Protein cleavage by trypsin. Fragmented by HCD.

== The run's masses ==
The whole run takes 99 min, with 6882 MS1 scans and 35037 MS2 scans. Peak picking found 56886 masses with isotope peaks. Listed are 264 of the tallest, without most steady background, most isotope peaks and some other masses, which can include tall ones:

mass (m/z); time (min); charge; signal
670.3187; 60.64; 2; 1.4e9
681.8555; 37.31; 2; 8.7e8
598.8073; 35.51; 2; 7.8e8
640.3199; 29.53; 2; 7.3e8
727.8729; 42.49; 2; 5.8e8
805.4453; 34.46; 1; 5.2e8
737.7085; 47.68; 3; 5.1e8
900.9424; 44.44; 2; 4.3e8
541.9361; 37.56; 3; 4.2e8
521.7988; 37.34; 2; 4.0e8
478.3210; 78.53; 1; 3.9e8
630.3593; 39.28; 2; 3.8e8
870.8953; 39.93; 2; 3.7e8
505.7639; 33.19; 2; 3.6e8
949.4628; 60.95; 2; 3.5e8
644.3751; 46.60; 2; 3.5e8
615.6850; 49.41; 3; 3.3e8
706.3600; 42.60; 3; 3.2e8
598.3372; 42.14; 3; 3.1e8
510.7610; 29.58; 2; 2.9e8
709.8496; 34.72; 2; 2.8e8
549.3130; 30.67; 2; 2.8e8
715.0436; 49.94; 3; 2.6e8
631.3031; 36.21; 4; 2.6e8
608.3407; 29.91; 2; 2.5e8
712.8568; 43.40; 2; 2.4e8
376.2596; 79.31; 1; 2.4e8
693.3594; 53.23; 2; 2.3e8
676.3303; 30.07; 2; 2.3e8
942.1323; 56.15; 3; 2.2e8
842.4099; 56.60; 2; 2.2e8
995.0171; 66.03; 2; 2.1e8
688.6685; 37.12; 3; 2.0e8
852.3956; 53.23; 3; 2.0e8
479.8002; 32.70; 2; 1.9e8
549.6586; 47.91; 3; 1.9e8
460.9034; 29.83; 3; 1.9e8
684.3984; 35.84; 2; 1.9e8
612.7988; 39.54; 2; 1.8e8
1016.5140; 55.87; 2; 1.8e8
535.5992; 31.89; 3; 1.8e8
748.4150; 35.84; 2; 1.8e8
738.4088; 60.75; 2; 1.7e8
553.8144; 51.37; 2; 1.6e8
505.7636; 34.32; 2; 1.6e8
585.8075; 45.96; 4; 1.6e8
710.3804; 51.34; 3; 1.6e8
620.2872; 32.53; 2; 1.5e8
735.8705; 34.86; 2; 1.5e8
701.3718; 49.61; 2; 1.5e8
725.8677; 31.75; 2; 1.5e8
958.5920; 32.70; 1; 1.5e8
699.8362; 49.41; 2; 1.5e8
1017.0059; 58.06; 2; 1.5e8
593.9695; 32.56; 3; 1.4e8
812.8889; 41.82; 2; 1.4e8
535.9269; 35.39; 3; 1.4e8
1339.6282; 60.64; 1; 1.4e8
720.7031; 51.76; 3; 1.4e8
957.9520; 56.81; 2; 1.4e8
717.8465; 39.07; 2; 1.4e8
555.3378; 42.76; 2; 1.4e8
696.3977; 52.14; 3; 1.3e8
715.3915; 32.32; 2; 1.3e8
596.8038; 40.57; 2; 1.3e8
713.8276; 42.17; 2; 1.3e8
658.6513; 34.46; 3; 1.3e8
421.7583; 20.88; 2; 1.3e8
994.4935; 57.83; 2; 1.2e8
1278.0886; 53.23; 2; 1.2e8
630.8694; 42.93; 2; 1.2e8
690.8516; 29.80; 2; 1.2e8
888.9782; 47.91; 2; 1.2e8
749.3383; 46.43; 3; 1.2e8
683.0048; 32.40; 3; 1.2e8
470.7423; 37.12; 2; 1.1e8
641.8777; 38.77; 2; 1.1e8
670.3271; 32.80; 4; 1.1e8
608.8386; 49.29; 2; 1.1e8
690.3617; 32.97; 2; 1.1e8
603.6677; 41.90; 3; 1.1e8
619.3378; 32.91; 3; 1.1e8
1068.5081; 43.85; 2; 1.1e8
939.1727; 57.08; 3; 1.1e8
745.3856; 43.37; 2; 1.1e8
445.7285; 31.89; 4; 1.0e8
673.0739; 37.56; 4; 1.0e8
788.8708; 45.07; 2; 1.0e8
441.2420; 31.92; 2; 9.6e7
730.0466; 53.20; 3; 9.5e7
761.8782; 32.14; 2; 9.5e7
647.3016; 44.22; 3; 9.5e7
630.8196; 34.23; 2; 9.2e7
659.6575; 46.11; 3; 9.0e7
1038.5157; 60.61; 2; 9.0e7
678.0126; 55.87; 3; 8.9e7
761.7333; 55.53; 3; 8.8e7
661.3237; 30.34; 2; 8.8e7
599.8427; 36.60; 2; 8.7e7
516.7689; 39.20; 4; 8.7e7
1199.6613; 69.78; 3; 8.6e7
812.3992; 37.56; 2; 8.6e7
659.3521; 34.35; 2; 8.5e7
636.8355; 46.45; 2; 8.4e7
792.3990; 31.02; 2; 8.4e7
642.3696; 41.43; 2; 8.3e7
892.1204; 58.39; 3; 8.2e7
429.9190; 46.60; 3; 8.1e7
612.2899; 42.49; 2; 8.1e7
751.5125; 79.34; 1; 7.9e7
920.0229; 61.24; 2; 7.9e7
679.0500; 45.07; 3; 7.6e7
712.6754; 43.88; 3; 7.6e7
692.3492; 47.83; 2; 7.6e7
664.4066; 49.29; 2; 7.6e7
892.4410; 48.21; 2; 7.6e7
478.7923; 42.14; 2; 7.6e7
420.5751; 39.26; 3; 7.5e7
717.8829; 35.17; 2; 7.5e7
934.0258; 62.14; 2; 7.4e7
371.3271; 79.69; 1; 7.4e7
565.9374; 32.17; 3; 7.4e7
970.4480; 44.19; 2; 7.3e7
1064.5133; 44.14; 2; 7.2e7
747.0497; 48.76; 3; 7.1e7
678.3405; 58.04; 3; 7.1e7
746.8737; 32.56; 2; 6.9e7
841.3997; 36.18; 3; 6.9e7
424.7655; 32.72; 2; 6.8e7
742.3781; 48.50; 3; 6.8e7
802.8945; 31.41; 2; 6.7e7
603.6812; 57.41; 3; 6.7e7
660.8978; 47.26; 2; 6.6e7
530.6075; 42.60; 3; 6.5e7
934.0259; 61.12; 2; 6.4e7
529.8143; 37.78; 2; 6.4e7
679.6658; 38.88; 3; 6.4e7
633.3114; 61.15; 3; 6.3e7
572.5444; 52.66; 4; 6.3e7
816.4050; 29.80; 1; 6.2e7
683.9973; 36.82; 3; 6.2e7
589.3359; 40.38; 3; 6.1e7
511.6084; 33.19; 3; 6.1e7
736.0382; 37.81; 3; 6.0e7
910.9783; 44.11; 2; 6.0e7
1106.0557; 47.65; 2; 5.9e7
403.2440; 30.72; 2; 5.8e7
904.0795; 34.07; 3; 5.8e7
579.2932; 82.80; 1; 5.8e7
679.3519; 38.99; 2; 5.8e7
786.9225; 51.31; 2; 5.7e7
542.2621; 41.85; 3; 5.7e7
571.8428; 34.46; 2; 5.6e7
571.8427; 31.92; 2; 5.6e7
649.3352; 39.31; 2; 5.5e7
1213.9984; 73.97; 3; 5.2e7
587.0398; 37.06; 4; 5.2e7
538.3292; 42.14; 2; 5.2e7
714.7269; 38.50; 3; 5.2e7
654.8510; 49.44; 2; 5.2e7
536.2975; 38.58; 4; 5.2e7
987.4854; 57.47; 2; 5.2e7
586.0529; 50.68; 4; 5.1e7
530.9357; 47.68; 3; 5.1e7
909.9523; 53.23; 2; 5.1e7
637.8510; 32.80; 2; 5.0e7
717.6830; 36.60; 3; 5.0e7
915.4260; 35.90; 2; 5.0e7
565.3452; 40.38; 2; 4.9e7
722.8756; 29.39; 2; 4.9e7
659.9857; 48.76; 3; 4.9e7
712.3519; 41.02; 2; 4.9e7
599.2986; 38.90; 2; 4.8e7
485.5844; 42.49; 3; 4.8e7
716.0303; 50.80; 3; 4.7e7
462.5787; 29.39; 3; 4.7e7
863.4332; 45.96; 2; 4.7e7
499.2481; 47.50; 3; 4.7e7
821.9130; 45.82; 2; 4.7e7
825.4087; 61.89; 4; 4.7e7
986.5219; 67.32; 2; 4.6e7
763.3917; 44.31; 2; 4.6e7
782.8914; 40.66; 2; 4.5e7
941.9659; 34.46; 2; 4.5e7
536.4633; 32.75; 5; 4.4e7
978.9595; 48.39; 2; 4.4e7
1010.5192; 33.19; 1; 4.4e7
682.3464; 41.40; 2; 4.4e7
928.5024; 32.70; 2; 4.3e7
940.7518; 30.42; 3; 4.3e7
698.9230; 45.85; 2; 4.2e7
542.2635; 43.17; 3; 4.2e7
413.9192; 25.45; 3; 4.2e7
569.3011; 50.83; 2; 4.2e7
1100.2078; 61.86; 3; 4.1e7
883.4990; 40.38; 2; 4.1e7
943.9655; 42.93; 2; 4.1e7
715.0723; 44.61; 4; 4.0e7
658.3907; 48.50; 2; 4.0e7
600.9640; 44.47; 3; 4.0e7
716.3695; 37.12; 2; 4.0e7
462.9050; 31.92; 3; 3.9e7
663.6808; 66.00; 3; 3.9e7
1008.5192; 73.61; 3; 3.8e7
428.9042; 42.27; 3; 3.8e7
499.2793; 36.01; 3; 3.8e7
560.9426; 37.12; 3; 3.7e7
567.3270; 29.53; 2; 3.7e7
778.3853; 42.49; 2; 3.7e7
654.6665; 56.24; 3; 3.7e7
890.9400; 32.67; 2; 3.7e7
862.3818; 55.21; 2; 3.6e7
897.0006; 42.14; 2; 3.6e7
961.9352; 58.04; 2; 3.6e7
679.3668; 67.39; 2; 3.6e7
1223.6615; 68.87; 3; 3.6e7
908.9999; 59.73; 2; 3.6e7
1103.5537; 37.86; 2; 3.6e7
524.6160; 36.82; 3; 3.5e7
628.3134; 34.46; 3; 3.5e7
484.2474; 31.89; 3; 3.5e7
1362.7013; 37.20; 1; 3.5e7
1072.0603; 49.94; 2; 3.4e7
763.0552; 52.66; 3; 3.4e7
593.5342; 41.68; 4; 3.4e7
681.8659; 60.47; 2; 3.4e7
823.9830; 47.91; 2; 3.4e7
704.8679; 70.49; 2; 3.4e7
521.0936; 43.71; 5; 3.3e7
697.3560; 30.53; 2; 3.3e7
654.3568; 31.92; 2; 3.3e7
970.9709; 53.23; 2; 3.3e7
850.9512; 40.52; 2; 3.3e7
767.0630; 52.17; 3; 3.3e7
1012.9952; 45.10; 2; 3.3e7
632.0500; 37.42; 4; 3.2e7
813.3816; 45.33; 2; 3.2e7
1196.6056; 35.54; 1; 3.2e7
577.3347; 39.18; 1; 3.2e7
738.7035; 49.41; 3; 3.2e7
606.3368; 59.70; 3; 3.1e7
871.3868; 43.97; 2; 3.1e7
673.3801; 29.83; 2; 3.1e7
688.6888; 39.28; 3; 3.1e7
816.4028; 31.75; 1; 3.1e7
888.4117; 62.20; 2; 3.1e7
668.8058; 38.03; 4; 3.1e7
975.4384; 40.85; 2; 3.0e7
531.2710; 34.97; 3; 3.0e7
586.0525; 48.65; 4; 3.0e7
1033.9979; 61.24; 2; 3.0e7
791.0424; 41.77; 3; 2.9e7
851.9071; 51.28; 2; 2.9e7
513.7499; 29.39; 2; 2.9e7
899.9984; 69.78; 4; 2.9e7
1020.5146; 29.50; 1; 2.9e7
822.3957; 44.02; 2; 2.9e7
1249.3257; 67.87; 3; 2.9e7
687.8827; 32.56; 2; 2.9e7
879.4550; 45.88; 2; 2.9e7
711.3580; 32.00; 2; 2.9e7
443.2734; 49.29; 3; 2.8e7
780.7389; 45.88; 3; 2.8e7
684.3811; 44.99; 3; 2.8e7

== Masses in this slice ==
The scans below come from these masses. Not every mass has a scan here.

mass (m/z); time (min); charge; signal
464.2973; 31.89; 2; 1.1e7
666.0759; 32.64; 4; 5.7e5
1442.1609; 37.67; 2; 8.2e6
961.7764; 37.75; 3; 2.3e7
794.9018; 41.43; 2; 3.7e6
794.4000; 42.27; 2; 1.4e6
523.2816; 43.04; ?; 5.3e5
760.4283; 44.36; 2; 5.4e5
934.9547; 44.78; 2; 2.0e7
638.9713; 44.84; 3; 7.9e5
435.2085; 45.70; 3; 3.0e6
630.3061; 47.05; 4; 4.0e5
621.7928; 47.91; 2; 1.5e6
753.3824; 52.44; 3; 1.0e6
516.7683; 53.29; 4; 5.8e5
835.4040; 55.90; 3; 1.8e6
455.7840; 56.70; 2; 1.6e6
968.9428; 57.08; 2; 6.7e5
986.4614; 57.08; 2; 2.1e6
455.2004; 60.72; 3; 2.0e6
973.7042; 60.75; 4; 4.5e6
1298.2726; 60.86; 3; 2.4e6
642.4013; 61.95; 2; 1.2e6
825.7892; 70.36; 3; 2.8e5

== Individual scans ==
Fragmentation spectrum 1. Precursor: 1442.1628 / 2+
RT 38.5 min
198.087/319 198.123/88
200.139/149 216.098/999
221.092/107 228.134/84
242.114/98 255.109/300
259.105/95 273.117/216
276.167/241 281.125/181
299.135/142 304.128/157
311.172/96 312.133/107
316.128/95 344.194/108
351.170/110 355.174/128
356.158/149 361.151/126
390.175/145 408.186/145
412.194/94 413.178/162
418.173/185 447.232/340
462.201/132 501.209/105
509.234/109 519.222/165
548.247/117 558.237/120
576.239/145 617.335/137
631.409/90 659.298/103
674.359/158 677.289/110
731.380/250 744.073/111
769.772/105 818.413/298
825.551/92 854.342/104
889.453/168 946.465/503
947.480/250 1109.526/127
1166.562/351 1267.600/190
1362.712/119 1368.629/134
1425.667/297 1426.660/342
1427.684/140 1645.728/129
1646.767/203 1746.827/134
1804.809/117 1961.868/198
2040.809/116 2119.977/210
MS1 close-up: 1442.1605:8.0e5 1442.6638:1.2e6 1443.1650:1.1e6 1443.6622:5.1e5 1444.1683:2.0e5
Best candidate: TNIGGTGYGTGTGTGYGTTGYGASGGGIGNTR, 99%
Fragment matches:
276.17 → y2
447.23 → y4
617.34 → y6
674.36 → y7
731.38 → y8
818.41 → y9
889.45 → y10
946.47 → y11
1109.53 → y12
1166.56 → y13
1267.60 → y14
1368.63 → y15
1425.67 → y16
1645.73 → y18
1746.83 → y19
1961.87 → y22
2119.98 → y24
216.10 → b2
198.09 → b2-H2O
311.17 → b3-H2O
200.14 → int. NI-CO
221.09 → int. GY
228.13 → int. NI
255.11 → int. GNT-H2O
259.11 → int. SGGG
273.12 → int. GNT
1426.66 → y16 13C

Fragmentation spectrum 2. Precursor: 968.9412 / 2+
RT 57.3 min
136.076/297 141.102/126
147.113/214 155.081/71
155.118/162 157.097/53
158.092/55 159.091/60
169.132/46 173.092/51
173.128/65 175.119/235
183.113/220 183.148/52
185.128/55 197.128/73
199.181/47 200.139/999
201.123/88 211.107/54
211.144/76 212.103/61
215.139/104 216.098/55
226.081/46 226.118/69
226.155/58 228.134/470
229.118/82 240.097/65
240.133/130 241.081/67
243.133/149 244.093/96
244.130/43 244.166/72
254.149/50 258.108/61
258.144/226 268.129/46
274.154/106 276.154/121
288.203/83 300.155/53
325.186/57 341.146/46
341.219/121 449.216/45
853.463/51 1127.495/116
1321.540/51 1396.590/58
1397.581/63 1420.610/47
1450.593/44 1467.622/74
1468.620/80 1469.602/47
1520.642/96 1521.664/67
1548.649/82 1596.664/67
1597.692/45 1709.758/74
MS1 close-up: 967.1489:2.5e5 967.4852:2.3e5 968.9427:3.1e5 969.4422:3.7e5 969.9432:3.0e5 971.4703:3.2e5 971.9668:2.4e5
Best candidate: NILEASFNTDYEEIEK plus a sodium ion in place of a proton (+21.982 Da), site not determined, 90%
Fragment matches:
147.11 → y1
276.15 → y2
1396.59 → y11
1467.62 → y12
1596.66 → y13
1709.76 → y14
228.13 → b2
341.22 → b3
1127.50 → b10
1548.65 → b13
258.14 → y2-H2O
1450.59 → y12-NH3
211.11 → b2-NH3
200.14 → a2
1520.64 → a13
215.14 → int. LE-CO
216.10 → int. NT
243.13 → int. LE
136.08 → Y immonium
1468.62 → y12 13C

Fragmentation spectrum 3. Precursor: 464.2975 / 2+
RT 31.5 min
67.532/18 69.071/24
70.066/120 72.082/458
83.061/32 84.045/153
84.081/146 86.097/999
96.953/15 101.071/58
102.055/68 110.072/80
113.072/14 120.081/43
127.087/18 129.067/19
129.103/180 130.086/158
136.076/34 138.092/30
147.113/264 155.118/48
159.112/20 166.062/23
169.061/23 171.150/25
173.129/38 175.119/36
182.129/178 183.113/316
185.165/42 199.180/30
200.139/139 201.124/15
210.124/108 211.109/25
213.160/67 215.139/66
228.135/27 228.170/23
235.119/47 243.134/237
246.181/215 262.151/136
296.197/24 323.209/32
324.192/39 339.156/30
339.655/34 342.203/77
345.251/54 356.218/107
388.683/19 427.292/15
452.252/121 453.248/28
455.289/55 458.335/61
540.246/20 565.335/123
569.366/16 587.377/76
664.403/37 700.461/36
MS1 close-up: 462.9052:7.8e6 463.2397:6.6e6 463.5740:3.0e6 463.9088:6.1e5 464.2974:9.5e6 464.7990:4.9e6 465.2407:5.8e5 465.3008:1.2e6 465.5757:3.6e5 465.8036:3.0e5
Best candidate: QVIELVVK, 99%
Fragment matches:
147.11 → y1
246.18 → y2
345.25 → y3
458.34 → y4
587.38 → y5
700.46 → y6
228.14 → b2
129.10 → y1-H2O
130.09 → y1-NH3
228.17 → y2-H2O
569.37 → y5-H2O
210.12 → b2-H2O
211.11 → b2-NH3
323.21 → b3-H2O
324.19 → b3-NH3
452.25 → b4-H2O
565.34 → b5-H2O
664.40 → b6-H2O
101.07 → a1
200.14 → a2
455.29 → p-H2O++
185.17 → int. VI-CO
213.16 → int. VI
215.14 → int. IE-CO
243.13 → int. IE
342.20 → int. VIE
356.22 → int. IEL
72.08 → V immonium
84.05 → E-H2O immonium
84.08 → K-NH3 immonium
86.10 → L/I immonium
102.06 → E immonium

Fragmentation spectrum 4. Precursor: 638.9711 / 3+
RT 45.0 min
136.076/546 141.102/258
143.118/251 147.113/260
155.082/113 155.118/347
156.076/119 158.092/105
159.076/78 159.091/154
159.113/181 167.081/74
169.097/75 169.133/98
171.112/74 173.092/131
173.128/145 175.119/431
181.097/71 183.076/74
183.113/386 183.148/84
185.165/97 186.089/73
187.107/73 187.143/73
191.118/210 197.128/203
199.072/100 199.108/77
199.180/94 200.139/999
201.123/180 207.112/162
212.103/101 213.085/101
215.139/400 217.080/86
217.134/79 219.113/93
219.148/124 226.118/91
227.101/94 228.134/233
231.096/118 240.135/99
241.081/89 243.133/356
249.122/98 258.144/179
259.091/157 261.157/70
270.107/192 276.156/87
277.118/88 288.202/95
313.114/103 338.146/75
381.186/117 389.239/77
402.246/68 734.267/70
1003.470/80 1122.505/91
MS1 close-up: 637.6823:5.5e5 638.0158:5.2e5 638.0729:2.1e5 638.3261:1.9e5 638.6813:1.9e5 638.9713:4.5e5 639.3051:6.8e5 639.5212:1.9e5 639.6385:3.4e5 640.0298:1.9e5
Against scan 2, the neutral mass is about 21.98 Da lighter. Shared peaks include that scan's b2, y1 and y2.
Best candidate: NILEASFNTDYEEIEK, 90%
Fragment matches:
147.11 → y1
276.16 → y2
389.24 → y3
228.13 → b2
258.14 → y2-H2O
1122.51 → y9-H2O
200.14 → a2
136.08 → Y immonium

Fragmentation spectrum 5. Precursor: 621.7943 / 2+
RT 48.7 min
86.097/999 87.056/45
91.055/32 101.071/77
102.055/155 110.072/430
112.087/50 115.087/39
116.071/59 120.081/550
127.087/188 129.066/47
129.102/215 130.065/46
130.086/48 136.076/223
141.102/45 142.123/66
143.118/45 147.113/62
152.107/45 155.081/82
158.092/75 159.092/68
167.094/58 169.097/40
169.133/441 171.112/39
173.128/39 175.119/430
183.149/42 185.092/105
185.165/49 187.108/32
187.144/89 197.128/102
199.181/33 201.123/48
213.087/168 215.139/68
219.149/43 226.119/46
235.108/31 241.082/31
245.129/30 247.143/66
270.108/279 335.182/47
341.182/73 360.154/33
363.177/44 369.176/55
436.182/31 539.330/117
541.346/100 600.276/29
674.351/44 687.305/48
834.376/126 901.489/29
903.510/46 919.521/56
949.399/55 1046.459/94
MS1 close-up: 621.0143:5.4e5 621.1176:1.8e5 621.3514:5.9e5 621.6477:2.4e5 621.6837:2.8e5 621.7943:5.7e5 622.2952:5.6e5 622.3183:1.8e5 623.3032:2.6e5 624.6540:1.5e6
Best candidate: PVPDFSFYDR, 99%
Fragment matches:
175.12 → y1
600.28 → y4
687.31 → y5
834.38 → y6
949.40 → y7
1046.46 → y8
197.13 → b2
158.09 → y1-NH3
436.18 → y3-NH3
169.13 → a2
360.15 → int. PDF
112.09 → R-NH3 immonium
120.08 → F immonium
136.08 → Y immonium

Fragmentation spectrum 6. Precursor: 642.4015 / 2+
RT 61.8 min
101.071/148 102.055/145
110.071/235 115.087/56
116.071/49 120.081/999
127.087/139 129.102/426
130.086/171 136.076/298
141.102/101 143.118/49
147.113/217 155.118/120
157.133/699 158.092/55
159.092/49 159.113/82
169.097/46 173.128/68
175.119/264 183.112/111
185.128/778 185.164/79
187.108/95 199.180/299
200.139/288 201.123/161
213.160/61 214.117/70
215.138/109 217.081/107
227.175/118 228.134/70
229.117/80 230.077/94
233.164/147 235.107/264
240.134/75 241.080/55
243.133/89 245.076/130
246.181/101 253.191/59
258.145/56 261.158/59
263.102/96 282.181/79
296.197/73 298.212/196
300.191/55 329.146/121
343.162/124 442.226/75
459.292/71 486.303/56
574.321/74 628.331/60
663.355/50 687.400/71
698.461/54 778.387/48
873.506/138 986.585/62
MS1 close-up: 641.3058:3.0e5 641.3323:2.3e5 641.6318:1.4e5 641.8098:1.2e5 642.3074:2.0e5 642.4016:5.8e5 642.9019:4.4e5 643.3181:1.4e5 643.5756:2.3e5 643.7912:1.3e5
Best candidate: AIIISVIDNVVK, 99%
Fragment matches:
147.11 → y1
246.18 → y2
459.29 → y4
574.32 → y5
687.40 → y6
873.51 → y8
986.59 → y9
185.13 → b2
298.21 → b3
129.10 → y1-H2O
130.09 → y1-NH3
157.13 → a2
282.18 → int. ISV-H2O
300.19 → int. ISV
329.15 → int. DNV
343.16 → int. IDN
442.23 → int. VIDN

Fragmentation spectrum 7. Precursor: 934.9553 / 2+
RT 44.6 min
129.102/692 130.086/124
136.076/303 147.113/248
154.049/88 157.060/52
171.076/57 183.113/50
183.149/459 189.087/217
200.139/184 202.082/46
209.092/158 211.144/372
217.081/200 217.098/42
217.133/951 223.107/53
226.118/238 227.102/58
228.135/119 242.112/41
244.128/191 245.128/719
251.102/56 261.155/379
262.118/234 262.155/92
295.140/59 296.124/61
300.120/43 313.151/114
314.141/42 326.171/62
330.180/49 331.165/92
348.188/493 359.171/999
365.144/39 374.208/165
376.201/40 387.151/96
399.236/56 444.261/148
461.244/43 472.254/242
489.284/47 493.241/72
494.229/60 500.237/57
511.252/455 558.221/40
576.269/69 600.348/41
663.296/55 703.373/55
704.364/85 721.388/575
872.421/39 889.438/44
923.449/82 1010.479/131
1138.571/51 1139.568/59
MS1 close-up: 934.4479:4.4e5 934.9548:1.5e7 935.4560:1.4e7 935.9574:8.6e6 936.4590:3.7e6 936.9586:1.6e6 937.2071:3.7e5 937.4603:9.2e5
Best candidate: unknown

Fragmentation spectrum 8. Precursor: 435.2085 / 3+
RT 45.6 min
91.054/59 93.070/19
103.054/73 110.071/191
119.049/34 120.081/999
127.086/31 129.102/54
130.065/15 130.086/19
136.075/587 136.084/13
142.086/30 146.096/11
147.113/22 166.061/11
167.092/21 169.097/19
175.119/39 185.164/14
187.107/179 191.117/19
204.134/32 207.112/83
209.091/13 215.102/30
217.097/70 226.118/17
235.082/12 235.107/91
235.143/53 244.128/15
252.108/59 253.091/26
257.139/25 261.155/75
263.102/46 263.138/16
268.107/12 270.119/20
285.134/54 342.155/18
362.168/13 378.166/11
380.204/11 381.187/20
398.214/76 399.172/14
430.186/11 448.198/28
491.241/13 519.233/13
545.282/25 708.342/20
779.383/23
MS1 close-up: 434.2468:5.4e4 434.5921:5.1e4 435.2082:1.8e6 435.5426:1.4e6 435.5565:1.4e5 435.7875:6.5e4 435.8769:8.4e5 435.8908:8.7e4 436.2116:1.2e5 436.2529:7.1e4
Best candidate: FDVYAYFHNK, 99%
Fragment matches:
147.11 → y1
261.16 → y2
398.21 → y3
545.28 → y4
708.34 → y5
779.38 → y6
263.10 → b2
362.17 → b3
129.10 → y1-H2O
130.09 → y1-NH3
244.13 → y2-NH3
380.20 → y3-H2O
381.19 → y3-NH3
235.11 → a2
187.11 → int. DV-CO
215.10 → int. DV
235.14 → int. VY-CO
252.11 → int. HN
257.14 → int. FH-CO
263.14 → int. VY
285.13 → int. FH
378.17 → int. DVY
448.20 → int. YFH
519.23 → int. AYFH
110.07 → H immonium
120.08 → F immonium
136.08 → Y immonium

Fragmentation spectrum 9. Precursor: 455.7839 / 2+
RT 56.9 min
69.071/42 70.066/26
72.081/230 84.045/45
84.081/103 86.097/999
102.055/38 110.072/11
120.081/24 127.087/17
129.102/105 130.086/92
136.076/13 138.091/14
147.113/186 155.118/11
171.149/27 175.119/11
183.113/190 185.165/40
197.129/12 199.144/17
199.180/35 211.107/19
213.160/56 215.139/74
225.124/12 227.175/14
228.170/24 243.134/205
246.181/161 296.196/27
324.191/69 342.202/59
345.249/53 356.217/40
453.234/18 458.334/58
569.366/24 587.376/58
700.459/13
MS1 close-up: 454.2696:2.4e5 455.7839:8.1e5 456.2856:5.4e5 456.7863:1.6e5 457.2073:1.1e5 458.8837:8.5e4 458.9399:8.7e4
Against scan 3, the neutral mass is about 17.03 Da lighter. Recurring here: scan 3's y1, y2, y3, y4, y5 and y6. Moved by the same mass: that scan's b2 to 211.11.
Best candidate: (pyro)-QVIELVVK, 99%
Fragment matches:
147.11 → y1
246.18 → y2
345.25 → y3
458.33 → y4
587.38 → y5
700.46 → y6
211.11 → b2
324.19 → b3
453.23 → b4
129.10 → y1-H2O
130.09 → y1-NH3
228.17 → y2-H2O
569.37 → y5-H2O
84.05 → a1
183.11 → a2
296.20 → a3
171.15 → int. VV-CO
185.17 → int. VI-CO
199.14 → int. VV
213.16 → int. VI
215.14 → int. IE-CO
225.12 → int. IE-H2O
243.13 → int. IE
342.20 → int. VIE
356.22 → int. IEL
72.08 → V immonium
84.08 → K-NH3 immonium
86.10 → L/I immonium
102.06 → E immonium

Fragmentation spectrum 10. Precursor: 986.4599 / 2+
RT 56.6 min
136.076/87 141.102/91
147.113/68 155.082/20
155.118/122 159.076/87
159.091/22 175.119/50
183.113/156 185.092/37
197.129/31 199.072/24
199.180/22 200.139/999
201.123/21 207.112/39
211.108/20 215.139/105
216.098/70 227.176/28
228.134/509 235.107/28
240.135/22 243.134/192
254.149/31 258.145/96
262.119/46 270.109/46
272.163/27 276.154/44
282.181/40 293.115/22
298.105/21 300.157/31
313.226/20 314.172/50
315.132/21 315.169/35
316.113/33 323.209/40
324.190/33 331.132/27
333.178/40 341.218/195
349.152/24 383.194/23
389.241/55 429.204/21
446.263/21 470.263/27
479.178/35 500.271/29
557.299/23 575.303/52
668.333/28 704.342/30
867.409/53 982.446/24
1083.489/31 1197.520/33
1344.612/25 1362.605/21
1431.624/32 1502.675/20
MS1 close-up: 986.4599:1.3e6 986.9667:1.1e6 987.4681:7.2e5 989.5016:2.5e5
Relative to scan 4, the neutral mass is about 57.01 Da heavier. Shared peaks include that scan's b2, y1, y2 and y3.
Best candidate: NILEASFNTDYEE(cam)IEK, 55%; else NILEASFNTDYEEIE(cam)K, 15%
Too few site-determining ions to place the modification firmly.
Fragment matches (best match):
147.11 → y1
276.15 → y2
389.24 → y3
575.30 → y4
704.34 → y5
867.41 → y6
982.45 → y7
1083.49 → y8
1197.52 → y9
1344.61 → y10
1431.62 → y11
1502.68 → y12
228.13 → b2
341.22 → b3
470.26 → b4
258.15 → y2-H2O
557.30 → y4-H2O
211.11 → b2-NH3
323.21 → b3-H2O
324.19 → b3-NH3
200.14 → a2
313.23 → a3
159.08 → int. AS
199.18 → int. IL-CO
207.11 → int. SF-CO
215.14 → int. LE-CO
216.10 → int. NT
227.18 → int. IL
235.11 → int. SF
243.13 → int. LE
262.12 → int. FN
272.16 → int. E(cam)I-CO
293.12 → int. YE
298.11 → int. EE(cam)-H2O
300.16 → int. E(cam)I
314.17 → int. LEA
316.11 → int. EE(cam)
349.15 → int. SFN
479.18 → int. YEE(cam)
136.08 → Y immonium

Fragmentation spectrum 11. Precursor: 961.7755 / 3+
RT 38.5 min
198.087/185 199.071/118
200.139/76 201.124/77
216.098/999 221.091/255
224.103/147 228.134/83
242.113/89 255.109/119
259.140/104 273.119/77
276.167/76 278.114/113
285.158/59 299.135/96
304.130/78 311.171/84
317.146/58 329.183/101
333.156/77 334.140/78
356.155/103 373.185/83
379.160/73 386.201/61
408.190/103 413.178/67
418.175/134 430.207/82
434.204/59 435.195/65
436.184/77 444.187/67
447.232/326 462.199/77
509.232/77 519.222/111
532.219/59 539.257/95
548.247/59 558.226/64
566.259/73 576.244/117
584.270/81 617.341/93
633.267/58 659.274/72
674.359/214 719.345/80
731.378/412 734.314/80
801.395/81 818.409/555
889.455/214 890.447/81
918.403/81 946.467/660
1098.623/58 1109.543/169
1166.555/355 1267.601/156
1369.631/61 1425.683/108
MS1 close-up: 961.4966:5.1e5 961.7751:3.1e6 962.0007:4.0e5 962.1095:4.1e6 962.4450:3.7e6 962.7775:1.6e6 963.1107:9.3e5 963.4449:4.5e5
Same neutral mass as scan 1, in a different charge state and at about the same time. Shared peaks include scan 1's y8, y9, y10, y11, y12, y13, y14 and y16.
Best candidate: TNIGGTGYGTGTGTGYGTTGYGASGGGIGNTR, 90%
Fragment matches:
276.17 → y2
447.23 → y4
617.34 → y6
674.36 → y7
731.38 → y8
818.41 → y9
889.46 → y10
946.47 → y11
1109.54 → y12
1166.56 → y13
1267.60 → y14
1425.68 → y16
216.10 → b2
329.18 → b3
386.20 → b4
259.14 → y2-NH3
373.19 → y3-NH3
430.21 → y4-NH3
801.40 → y9-NH3
198.09 → b2-H2O
199.07 → b2-NH3
311.17 → b3-H2O
584.27 → b7-NH3
200.14 → int. NI-CO
221.09 → int. GY
228.13 → int. NI
255.11 → int. GNT-H2O
273.12 → int. GNT
278.11 → int. GYG
285.16 → int. NIG
317.15 → int. GTGT
379.16 → int. GTGY

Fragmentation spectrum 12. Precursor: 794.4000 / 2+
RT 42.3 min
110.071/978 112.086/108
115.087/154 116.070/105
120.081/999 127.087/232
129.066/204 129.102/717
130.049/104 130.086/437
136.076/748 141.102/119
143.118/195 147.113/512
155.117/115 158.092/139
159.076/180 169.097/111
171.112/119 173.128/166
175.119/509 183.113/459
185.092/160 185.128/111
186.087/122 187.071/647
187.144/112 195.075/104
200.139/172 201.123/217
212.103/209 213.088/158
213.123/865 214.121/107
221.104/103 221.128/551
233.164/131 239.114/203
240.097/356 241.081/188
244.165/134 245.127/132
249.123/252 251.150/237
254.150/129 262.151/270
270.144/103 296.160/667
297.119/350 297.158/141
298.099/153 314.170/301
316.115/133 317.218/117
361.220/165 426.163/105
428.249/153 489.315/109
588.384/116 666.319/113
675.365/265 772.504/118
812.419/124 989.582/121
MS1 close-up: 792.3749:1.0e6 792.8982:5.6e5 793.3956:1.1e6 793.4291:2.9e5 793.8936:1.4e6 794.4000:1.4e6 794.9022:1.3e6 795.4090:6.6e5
Best candidate: (ac)-AVTFSDLHTEQGIK, 90%
Fragment matches:
147.11 → y1
317.22 → y3
675.37 → y6
812.42 → y7
213.12 → b2
314.17 → b3
129.10 → y1-H2O
130.09 → y1-NH3
428.25 → y4-NH3
296.16 → b3-H2O
185.13 → a2
110.07 → H immonium
120.08 → F immonium

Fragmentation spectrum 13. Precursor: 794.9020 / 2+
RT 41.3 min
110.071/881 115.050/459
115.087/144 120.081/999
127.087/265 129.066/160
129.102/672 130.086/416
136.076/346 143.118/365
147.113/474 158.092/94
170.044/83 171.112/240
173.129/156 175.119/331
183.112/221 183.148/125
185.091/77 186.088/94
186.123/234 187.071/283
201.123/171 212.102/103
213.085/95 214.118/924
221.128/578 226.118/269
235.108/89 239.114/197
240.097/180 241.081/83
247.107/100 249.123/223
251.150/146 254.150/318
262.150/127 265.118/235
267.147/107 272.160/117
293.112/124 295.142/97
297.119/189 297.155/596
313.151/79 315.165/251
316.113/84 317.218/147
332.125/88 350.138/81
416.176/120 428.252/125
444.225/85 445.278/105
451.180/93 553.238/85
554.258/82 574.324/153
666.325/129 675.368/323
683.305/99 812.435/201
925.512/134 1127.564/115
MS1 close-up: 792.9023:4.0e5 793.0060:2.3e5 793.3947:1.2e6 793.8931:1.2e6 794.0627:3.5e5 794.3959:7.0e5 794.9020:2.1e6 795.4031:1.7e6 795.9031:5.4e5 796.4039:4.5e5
Relative to scan 12, this peptide measures about 1.00 Da heavier. Shared peaks include that scan's y1, y3, y6 and y7. Moved by the same mass: scan 12's b3 to 315.17.
Best candidate: (carb)-AVTFSDLHTEQGIK, 90%
Fragment matches:
147.11 → y1
317.22 → y3
445.28 → y4
574.32 → y5
675.37 → y6
812.44 → y7
925.51 → y8
1127.56 → y10
115.05 → b1
214.12 → b2
315.17 → b3
129.10 → y1-H2O
130.09 → y1-NH3
428.25 → y4-NH3
297.16 → b3-H2O
444.23 → b4-H2O
186.12 → a2
143.12 → int. GI-CO
158.09 → int. QG-CO
171.11 → int. GI
173.13 → int. VT-CO
183.11 → int. VT-H2O
186.09 → int. QG
201.12 → int. VT
221.13 → int. TF-CO
235.11 → int. FS
239.11 → int. HT
249.12 → int. TF
251.15 → int. LH
416.18 → int. TEQG
451.18 → int. TFSD
110.07 → H immonium
120.08 → F immonium

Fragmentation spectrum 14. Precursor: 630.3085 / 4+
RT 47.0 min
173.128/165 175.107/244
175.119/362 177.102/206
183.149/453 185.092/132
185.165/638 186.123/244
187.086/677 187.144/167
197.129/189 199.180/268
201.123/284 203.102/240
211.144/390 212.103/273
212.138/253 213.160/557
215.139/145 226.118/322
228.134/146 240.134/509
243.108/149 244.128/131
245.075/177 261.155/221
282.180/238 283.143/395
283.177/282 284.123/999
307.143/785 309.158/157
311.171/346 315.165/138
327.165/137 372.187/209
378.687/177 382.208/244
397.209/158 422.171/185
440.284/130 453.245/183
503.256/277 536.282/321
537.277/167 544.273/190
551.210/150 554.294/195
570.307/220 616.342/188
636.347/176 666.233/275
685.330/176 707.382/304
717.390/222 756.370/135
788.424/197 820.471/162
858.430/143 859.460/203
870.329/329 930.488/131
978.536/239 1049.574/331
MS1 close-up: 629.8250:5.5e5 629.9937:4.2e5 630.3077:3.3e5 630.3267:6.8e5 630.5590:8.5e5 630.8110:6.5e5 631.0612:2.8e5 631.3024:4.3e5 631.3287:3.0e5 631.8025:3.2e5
Best candidate: AK(cam)TADAKDPLAIPADLGFDEDC(cam)K, 20%; else (cam)-AKTADAKDPLAIPADLGFDEDC(cam)K, 10%
Too few site-determining ions to place the modification firmly.
Fragment matches (best match):
307.14 → y2
422.17 → y3
551.21 → y4
666.23 → y5
870.33 → y7
544.27 → b5
858.43 → b8
570.31 → b11++
240.13 → b2-NH3

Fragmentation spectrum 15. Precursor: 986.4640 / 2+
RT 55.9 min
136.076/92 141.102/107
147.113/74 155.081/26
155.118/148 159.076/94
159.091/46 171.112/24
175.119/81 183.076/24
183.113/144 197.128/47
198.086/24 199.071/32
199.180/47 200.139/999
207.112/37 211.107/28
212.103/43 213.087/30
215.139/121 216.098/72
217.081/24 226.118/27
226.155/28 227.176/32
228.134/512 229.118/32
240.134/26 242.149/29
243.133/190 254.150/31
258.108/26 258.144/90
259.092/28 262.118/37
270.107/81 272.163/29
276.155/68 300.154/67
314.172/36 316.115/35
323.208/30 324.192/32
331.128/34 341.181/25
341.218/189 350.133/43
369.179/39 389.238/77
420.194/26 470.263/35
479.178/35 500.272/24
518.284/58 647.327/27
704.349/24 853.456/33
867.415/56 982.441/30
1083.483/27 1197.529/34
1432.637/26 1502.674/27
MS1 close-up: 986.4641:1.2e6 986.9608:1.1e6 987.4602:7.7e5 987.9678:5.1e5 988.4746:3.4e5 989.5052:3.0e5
Relative to scan 4, the neutral mass is about 57.02 Da heavier. Recurring here: that scan's b2, y1, y2 and y3.
Best candidate: NILEASFNTDYE(cam)EIEK, 70%
Fragment matches:
147.11 → y1
276.16 → y2
389.24 → y3
518.28 → y4
704.35 → y5
867.42 → y6
982.44 → y7
1083.48 → y8
1197.53 → y9
1502.67 → y12
228.13 → b2
341.22 → b3
470.26 → b4
258.14 → y2-H2O
500.27 → y4-H2O
211.11 → b2-NH3
323.21 → b3-H2O
324.19 → b3-NH3
200.14 → a2
159.08 → int. AS
198.09 → int. NT-H2O
199.07 → int. TD-H2O
199.18 → int. IL-CO
215.14 → int. LE-CO
216.10 → int. NT
217.08 → int. TD
227.18 → int. IL
243.13 → int. LE
262.12 → int. FN
314.17 → int. LEA
316.12 → int. E(cam)E
331.13 → int. NTD
350.13 → int. YE(cam)
479.18 → int. YE(cam)E
136.08 → Y immonium

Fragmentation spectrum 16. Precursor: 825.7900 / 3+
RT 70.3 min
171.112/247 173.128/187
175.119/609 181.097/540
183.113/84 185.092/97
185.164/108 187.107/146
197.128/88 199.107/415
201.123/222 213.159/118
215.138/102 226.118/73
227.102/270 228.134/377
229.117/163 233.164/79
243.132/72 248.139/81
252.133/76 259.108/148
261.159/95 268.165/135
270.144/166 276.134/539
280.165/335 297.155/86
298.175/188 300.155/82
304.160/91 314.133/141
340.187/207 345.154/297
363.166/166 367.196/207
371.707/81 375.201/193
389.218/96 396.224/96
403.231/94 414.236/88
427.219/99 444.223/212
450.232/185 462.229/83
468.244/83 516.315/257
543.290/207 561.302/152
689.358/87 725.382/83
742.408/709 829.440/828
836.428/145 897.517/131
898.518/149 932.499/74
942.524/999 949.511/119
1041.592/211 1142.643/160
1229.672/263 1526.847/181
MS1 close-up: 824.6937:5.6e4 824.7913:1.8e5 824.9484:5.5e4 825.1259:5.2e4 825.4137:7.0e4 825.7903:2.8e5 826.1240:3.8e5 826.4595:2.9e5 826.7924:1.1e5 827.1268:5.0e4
Best candidate: FQSVVQFIPTVSTVLSPEIVER, 99%
Fragment matches:
175.12 → y1
304.16 → y2
403.23 → y3
516.32 → y4
742.41 → y6
371.71 → y6++
829.44 → y7
942.52 → y8
1041.59 → y9
1142.64 → y10
1229.67 → y11
1526.85 → y14
276.13 → b2
363.17 → b3
462.23 → b4
561.30 → b5
689.36 → b6
836.43 → b7
949.51 → b8
725.38 → y6-NH3
259.11 → b2-NH3
345.15 → b3-H2O
444.22 → b4-H2O
543.29 → b5-H2O
248.14 → a2
171.11 → int. PT-CO
173.13 → int. TV-CO
181.10 → int. PT-H2O
183.11 → int. TV-H2O
185.09 → int. SP
185.16 → int. VL-CO
187.11 → int. SV
199.11 → int. PT
201.12 → int. TV
213.16 → int. VL
215.14 → int. EI-CO
227.10 → int. PE
228.13 → int. VQ
229.12 → int. VE
233.16 → int. FI-CO
243.13 → int. EI
261.16 → int. FI
280.17 → int. PTV-H2O
298.18 → int. PTV
314.13 → int. SPE
340.19 → int. PEI
375.20 → int. VQF
389.22 → int. QFI
414.24 → int. QSVV
427.22 → int. LSPE

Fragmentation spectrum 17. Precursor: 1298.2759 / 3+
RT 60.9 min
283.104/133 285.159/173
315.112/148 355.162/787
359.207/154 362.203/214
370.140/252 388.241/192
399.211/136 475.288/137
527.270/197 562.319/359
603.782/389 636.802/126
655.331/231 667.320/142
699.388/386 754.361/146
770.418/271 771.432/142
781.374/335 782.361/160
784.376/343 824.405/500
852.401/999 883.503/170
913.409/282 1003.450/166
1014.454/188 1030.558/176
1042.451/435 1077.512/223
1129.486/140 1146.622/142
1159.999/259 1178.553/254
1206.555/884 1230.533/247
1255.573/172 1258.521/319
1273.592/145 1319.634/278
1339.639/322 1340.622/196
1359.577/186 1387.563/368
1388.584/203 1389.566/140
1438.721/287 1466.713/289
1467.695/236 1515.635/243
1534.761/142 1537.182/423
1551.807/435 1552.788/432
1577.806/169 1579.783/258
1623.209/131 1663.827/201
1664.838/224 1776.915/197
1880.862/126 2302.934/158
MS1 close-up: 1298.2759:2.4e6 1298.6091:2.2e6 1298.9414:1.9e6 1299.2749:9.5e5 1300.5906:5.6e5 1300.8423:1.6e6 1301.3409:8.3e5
Best candidate: RGGQQQEEESEEQNEGNSVLSGFNVEFLAHSLNTK picked at isotope +1, 95%
Fragment matches:
362.20 → y3
475.29 → y4
562.32 → y5
699.39 → y6
770.42 → y7
883.50 → y8
1030.56 → y9
1663.83 → y15
1776.92 → y16
399.21 → b4
527.27 → b5
655.33 → b6
784.38 → b7
913.41 → b8
1042.45 → b9
1129.49 → b10
1258.52 → b11
1387.56 → b12
1515.64 → b13
1014.45 → a9
1230.53 → a11
1359.58 → a12
1664.84 → y15 13C

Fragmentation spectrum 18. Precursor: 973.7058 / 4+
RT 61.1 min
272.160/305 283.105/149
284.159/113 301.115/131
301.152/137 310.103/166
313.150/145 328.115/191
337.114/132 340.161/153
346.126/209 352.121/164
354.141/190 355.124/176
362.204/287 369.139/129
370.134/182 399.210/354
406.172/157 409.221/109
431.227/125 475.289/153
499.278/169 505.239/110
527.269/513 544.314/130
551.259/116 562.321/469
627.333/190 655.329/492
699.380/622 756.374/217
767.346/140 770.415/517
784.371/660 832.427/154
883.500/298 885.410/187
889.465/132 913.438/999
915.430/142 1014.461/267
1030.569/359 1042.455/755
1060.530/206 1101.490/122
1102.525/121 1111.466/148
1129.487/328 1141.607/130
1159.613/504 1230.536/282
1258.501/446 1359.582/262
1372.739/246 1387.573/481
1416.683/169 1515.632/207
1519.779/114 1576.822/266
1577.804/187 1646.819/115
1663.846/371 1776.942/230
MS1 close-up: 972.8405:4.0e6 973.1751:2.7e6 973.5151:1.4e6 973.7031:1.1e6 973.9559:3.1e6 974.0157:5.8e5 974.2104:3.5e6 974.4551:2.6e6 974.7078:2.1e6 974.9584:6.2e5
Best candidate: RGGQQQEEESEEQNEGNSVLSGFNVEFLAHSLNTK, 99%
Fragment matches:
362.20 → y3
475.29 → y4
562.32 → y5
699.38 → y6
770.42 → y7
883.50 → y8
1030.57 → y9
1159.61 → y10
1519.78 → y13
1576.82 → y14
1663.85 → y15
832.43 → y15++
1776.94 → y16
399.21 → b4
527.27 → b5
655.33 → b6
784.37 → b7
1042.46 → b9
1129.49 → b10
1387.57 → b12
1515.63 → b13
544.31 → y5-H2O
1141.61 → y10-H2O
1646.82 → y15-NH3
1416.68 → y26-H2O++
767.35 → b7-NH3
627.33 → a6
756.37 → a7
1014.46 → a9
1101.49 → a10
1359.58 → a12
283.11 → int. NEG-H2O
301.12 → int. NEG
301.15 → int. NSV
328.12 → int. EES-H2O
346.13 → int. EES
406.17 → int. SGFN
409.22 → int. LAHS

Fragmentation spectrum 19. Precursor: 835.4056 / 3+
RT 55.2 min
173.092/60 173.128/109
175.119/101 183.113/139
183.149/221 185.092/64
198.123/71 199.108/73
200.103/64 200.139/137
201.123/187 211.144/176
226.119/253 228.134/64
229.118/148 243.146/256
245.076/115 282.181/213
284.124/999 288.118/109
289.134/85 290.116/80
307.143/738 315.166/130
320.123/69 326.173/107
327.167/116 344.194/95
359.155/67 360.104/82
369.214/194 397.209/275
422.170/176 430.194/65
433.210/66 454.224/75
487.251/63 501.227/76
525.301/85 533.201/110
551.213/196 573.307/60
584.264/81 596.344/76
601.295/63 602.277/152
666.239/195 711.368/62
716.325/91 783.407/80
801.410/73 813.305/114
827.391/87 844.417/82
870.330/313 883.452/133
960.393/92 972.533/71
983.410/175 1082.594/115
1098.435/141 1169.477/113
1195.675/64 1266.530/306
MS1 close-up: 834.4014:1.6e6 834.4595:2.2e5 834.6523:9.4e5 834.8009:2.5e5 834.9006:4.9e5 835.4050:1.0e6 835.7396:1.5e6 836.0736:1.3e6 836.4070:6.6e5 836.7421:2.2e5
Best candidate: (carb)-AKTADAKDPLAIPADLGFDEDC(cam)K, 45%; else AK(carb)TADAKDPLAIPADLGFDEDC(cam)K, 40%
Too few site-determining ions to place the modification firmly.
Fragment matches (best match):
307.14 → y2
422.17 → y3
551.21 → y4
666.24 → y5
813.31 → y6
870.33 → y7
983.41 → y8
1098.44 → y9
1169.48 → y10
1266.53 → y11
243.15 → b2
344.19 → b3
601.30 → b6
844.42 → b8
289.13 → y2-H2O
290.12 → y2-NH3
533.20 → y4-H2O
226.12 → b2-NH3
327.17 → b3-NH3
584.26 → b6-NH3
827.39 → b8-NH3
173.09 → int. TA
183.15 → int. PL-CO
200.14 → int. AK
201.12 → int. DL-CO
211.14 → int. PL
229.12 → int. DL
245.08 → int. DE
282.18 → int. PLA
284.12 → int. PAD
288.12 → int. TAD
315.17 → int. DAK
320.12 → int. GFD
326.17 → int. DPL
359.16 → int. TADA
360.10 → int. DED
397.21 → int. DPLA
430.19 → int. DAKD
433.21 → int. DLGF

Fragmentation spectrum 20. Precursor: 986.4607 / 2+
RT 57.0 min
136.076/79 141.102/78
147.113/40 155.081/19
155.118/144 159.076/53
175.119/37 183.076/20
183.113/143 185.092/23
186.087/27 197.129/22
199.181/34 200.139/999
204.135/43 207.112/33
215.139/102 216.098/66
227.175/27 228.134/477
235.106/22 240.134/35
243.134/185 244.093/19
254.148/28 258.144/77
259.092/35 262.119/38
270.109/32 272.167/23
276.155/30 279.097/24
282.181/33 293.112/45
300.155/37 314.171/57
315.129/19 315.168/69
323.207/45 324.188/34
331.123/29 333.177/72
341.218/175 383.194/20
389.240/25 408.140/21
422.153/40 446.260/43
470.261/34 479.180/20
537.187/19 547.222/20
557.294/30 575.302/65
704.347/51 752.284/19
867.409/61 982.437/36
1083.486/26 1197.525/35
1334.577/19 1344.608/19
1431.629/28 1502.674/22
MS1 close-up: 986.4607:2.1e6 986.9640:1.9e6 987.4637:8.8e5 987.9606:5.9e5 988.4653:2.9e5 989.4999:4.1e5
Best candidate: NILEASFNTDYEEIE(cam)K, 40%; else NILEASFNTDYEEIEK(cam), 15%; else NILEASFNTDYEE(cam)IEK, 15%
Too few site-determining ions to place the modification firmly.
Fragment matches (best match):
147.11 → y1
333.18 → y2
446.26 → y3
575.30 → y4
704.35 → y5
867.41 → y6
982.44 → y7
1083.49 → y8
1197.53 → y9
1344.61 → y10
1431.63 → y11
1502.67 → y12
228.13 → b2
341.22 → b3
470.26 → b4
315.17 → y2-H2O
557.29 → y4-H2O
323.21 → b3-H2O
324.19 → b3-NH3
200.14 → a2
159.08 → int. AS
199.18 → int. IL-CO
207.11 → int. SF-CO
215.14 → int. LE-CO
216.10 → int. NT
227.18 → int. IL
235.11 → int. SF
243.13 → int. LE
259.09 → int. EE
262.12 → int. FN
279.10 → int. DY
293.11 → int. YE
300.16 → int. IE(cam)
314.17 → int. LEA
331.12 → int. NTD
408.14 → int. DYE
422.15 → int. YEE
136.08 → Y immonium

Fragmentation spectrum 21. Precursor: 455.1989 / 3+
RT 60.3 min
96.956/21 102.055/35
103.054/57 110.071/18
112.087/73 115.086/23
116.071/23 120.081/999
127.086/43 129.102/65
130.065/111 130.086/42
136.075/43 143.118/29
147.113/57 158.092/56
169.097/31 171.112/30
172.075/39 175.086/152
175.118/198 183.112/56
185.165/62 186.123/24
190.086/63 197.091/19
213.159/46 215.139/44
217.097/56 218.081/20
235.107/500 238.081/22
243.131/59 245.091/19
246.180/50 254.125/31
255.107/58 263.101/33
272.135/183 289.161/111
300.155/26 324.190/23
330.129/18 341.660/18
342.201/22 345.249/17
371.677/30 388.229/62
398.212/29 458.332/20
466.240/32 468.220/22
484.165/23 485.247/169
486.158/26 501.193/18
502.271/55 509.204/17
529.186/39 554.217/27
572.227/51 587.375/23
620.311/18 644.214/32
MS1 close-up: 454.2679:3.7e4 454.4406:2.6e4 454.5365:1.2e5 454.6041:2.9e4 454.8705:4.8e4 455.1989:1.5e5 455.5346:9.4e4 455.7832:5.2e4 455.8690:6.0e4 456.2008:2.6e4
Best candidate: no confident match

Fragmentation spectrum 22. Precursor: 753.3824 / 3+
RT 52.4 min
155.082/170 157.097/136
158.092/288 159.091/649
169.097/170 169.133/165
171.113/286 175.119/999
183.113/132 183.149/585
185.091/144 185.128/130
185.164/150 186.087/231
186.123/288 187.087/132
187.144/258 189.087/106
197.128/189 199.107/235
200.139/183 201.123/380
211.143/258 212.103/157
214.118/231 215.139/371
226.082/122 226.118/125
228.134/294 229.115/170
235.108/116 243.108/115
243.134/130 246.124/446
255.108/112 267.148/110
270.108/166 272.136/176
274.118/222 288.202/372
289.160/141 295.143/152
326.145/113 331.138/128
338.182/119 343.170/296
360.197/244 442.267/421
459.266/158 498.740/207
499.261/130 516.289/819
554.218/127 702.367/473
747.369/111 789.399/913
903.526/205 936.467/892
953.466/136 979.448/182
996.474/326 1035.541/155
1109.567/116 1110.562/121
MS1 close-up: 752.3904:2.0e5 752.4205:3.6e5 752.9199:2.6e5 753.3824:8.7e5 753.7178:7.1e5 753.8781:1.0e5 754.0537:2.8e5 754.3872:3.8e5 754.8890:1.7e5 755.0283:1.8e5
Best candidate: LTGK(carb)HETADINVFSWGVANR, 85%
Fragment matches:
175.12 → y1
289.16 → y2
360.20 → y3
459.27 → y4
516.29 → y5
702.37 → y6
789.40 → y7
936.47 → y8
1035.54 → y9
215.14 → b2
996.47 → b9
498.74 → b9++
158.09 → y1-NH3
272.14 → y2-NH3
343.17 → y3-NH3
499.26 → y5-NH3
197.13 → b2-H2O
979.45 → b9-NH3
187.14 → a2
157.10 → int. GV
171.11 → int. VA
186.09 → int. AN
186.12 → int. NV-CO
200.14 → int. IN-CO
214.12 → int. NV
228.13 → int. IN
235.11 → int. FS
246.12 → int. SW-CO
274.12 → int. SW
331.14 → int. SWG
159.09 → W immonium

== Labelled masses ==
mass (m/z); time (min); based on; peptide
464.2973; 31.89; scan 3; QVIELVVK
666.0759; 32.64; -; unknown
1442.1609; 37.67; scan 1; TNIGGTGYGTGTGTGYGTTGYGASGGGIGNTR
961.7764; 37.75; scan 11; TNIGGTGYGTGTGTGYGTTGYGASGGGIGNTR
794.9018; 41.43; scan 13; (carb)-AVTFSDLHTEQGIK
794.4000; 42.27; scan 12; (ac)-AVTFSDLHTEQGIK
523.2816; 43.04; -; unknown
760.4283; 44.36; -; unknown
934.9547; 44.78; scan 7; unknown
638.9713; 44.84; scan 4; NILEASFNTDYEEIEK
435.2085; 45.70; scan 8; FDVYAYFHNK
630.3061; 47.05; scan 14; AK(cam)TADAKDPLAIPADLGFDEDC(cam)K (only a guess)
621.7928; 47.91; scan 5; PVPDFSFYDR
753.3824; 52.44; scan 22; LTGK(carb)HETADINVFSWGVANR
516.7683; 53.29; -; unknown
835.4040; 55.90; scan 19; (carb)-AKTADAKDPLAIPADLGFDEDC(cam)K (site uncertain)
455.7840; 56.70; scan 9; (pyro)-QVIELVVK
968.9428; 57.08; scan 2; NILEASFNTDYEEIEK and a sodium ion in place of a proton (+21.982 Da), position not fixed by the fragments
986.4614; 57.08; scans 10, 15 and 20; NILEASFNTDYE(cam)EIEK (uncertain)
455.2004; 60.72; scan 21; unknown
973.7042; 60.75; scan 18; RGGQQQEEESEEQNEGNSVLSGFNVEFLAHSLNTK
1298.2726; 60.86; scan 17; RGGQQQEEESEEQNEGNSVLSGFNVEFLAHSLNTK picked at isotope +1
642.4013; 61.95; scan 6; AIIISVIDNVVK
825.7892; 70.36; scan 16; FQSVVQFIPTVSTVLSPEIVER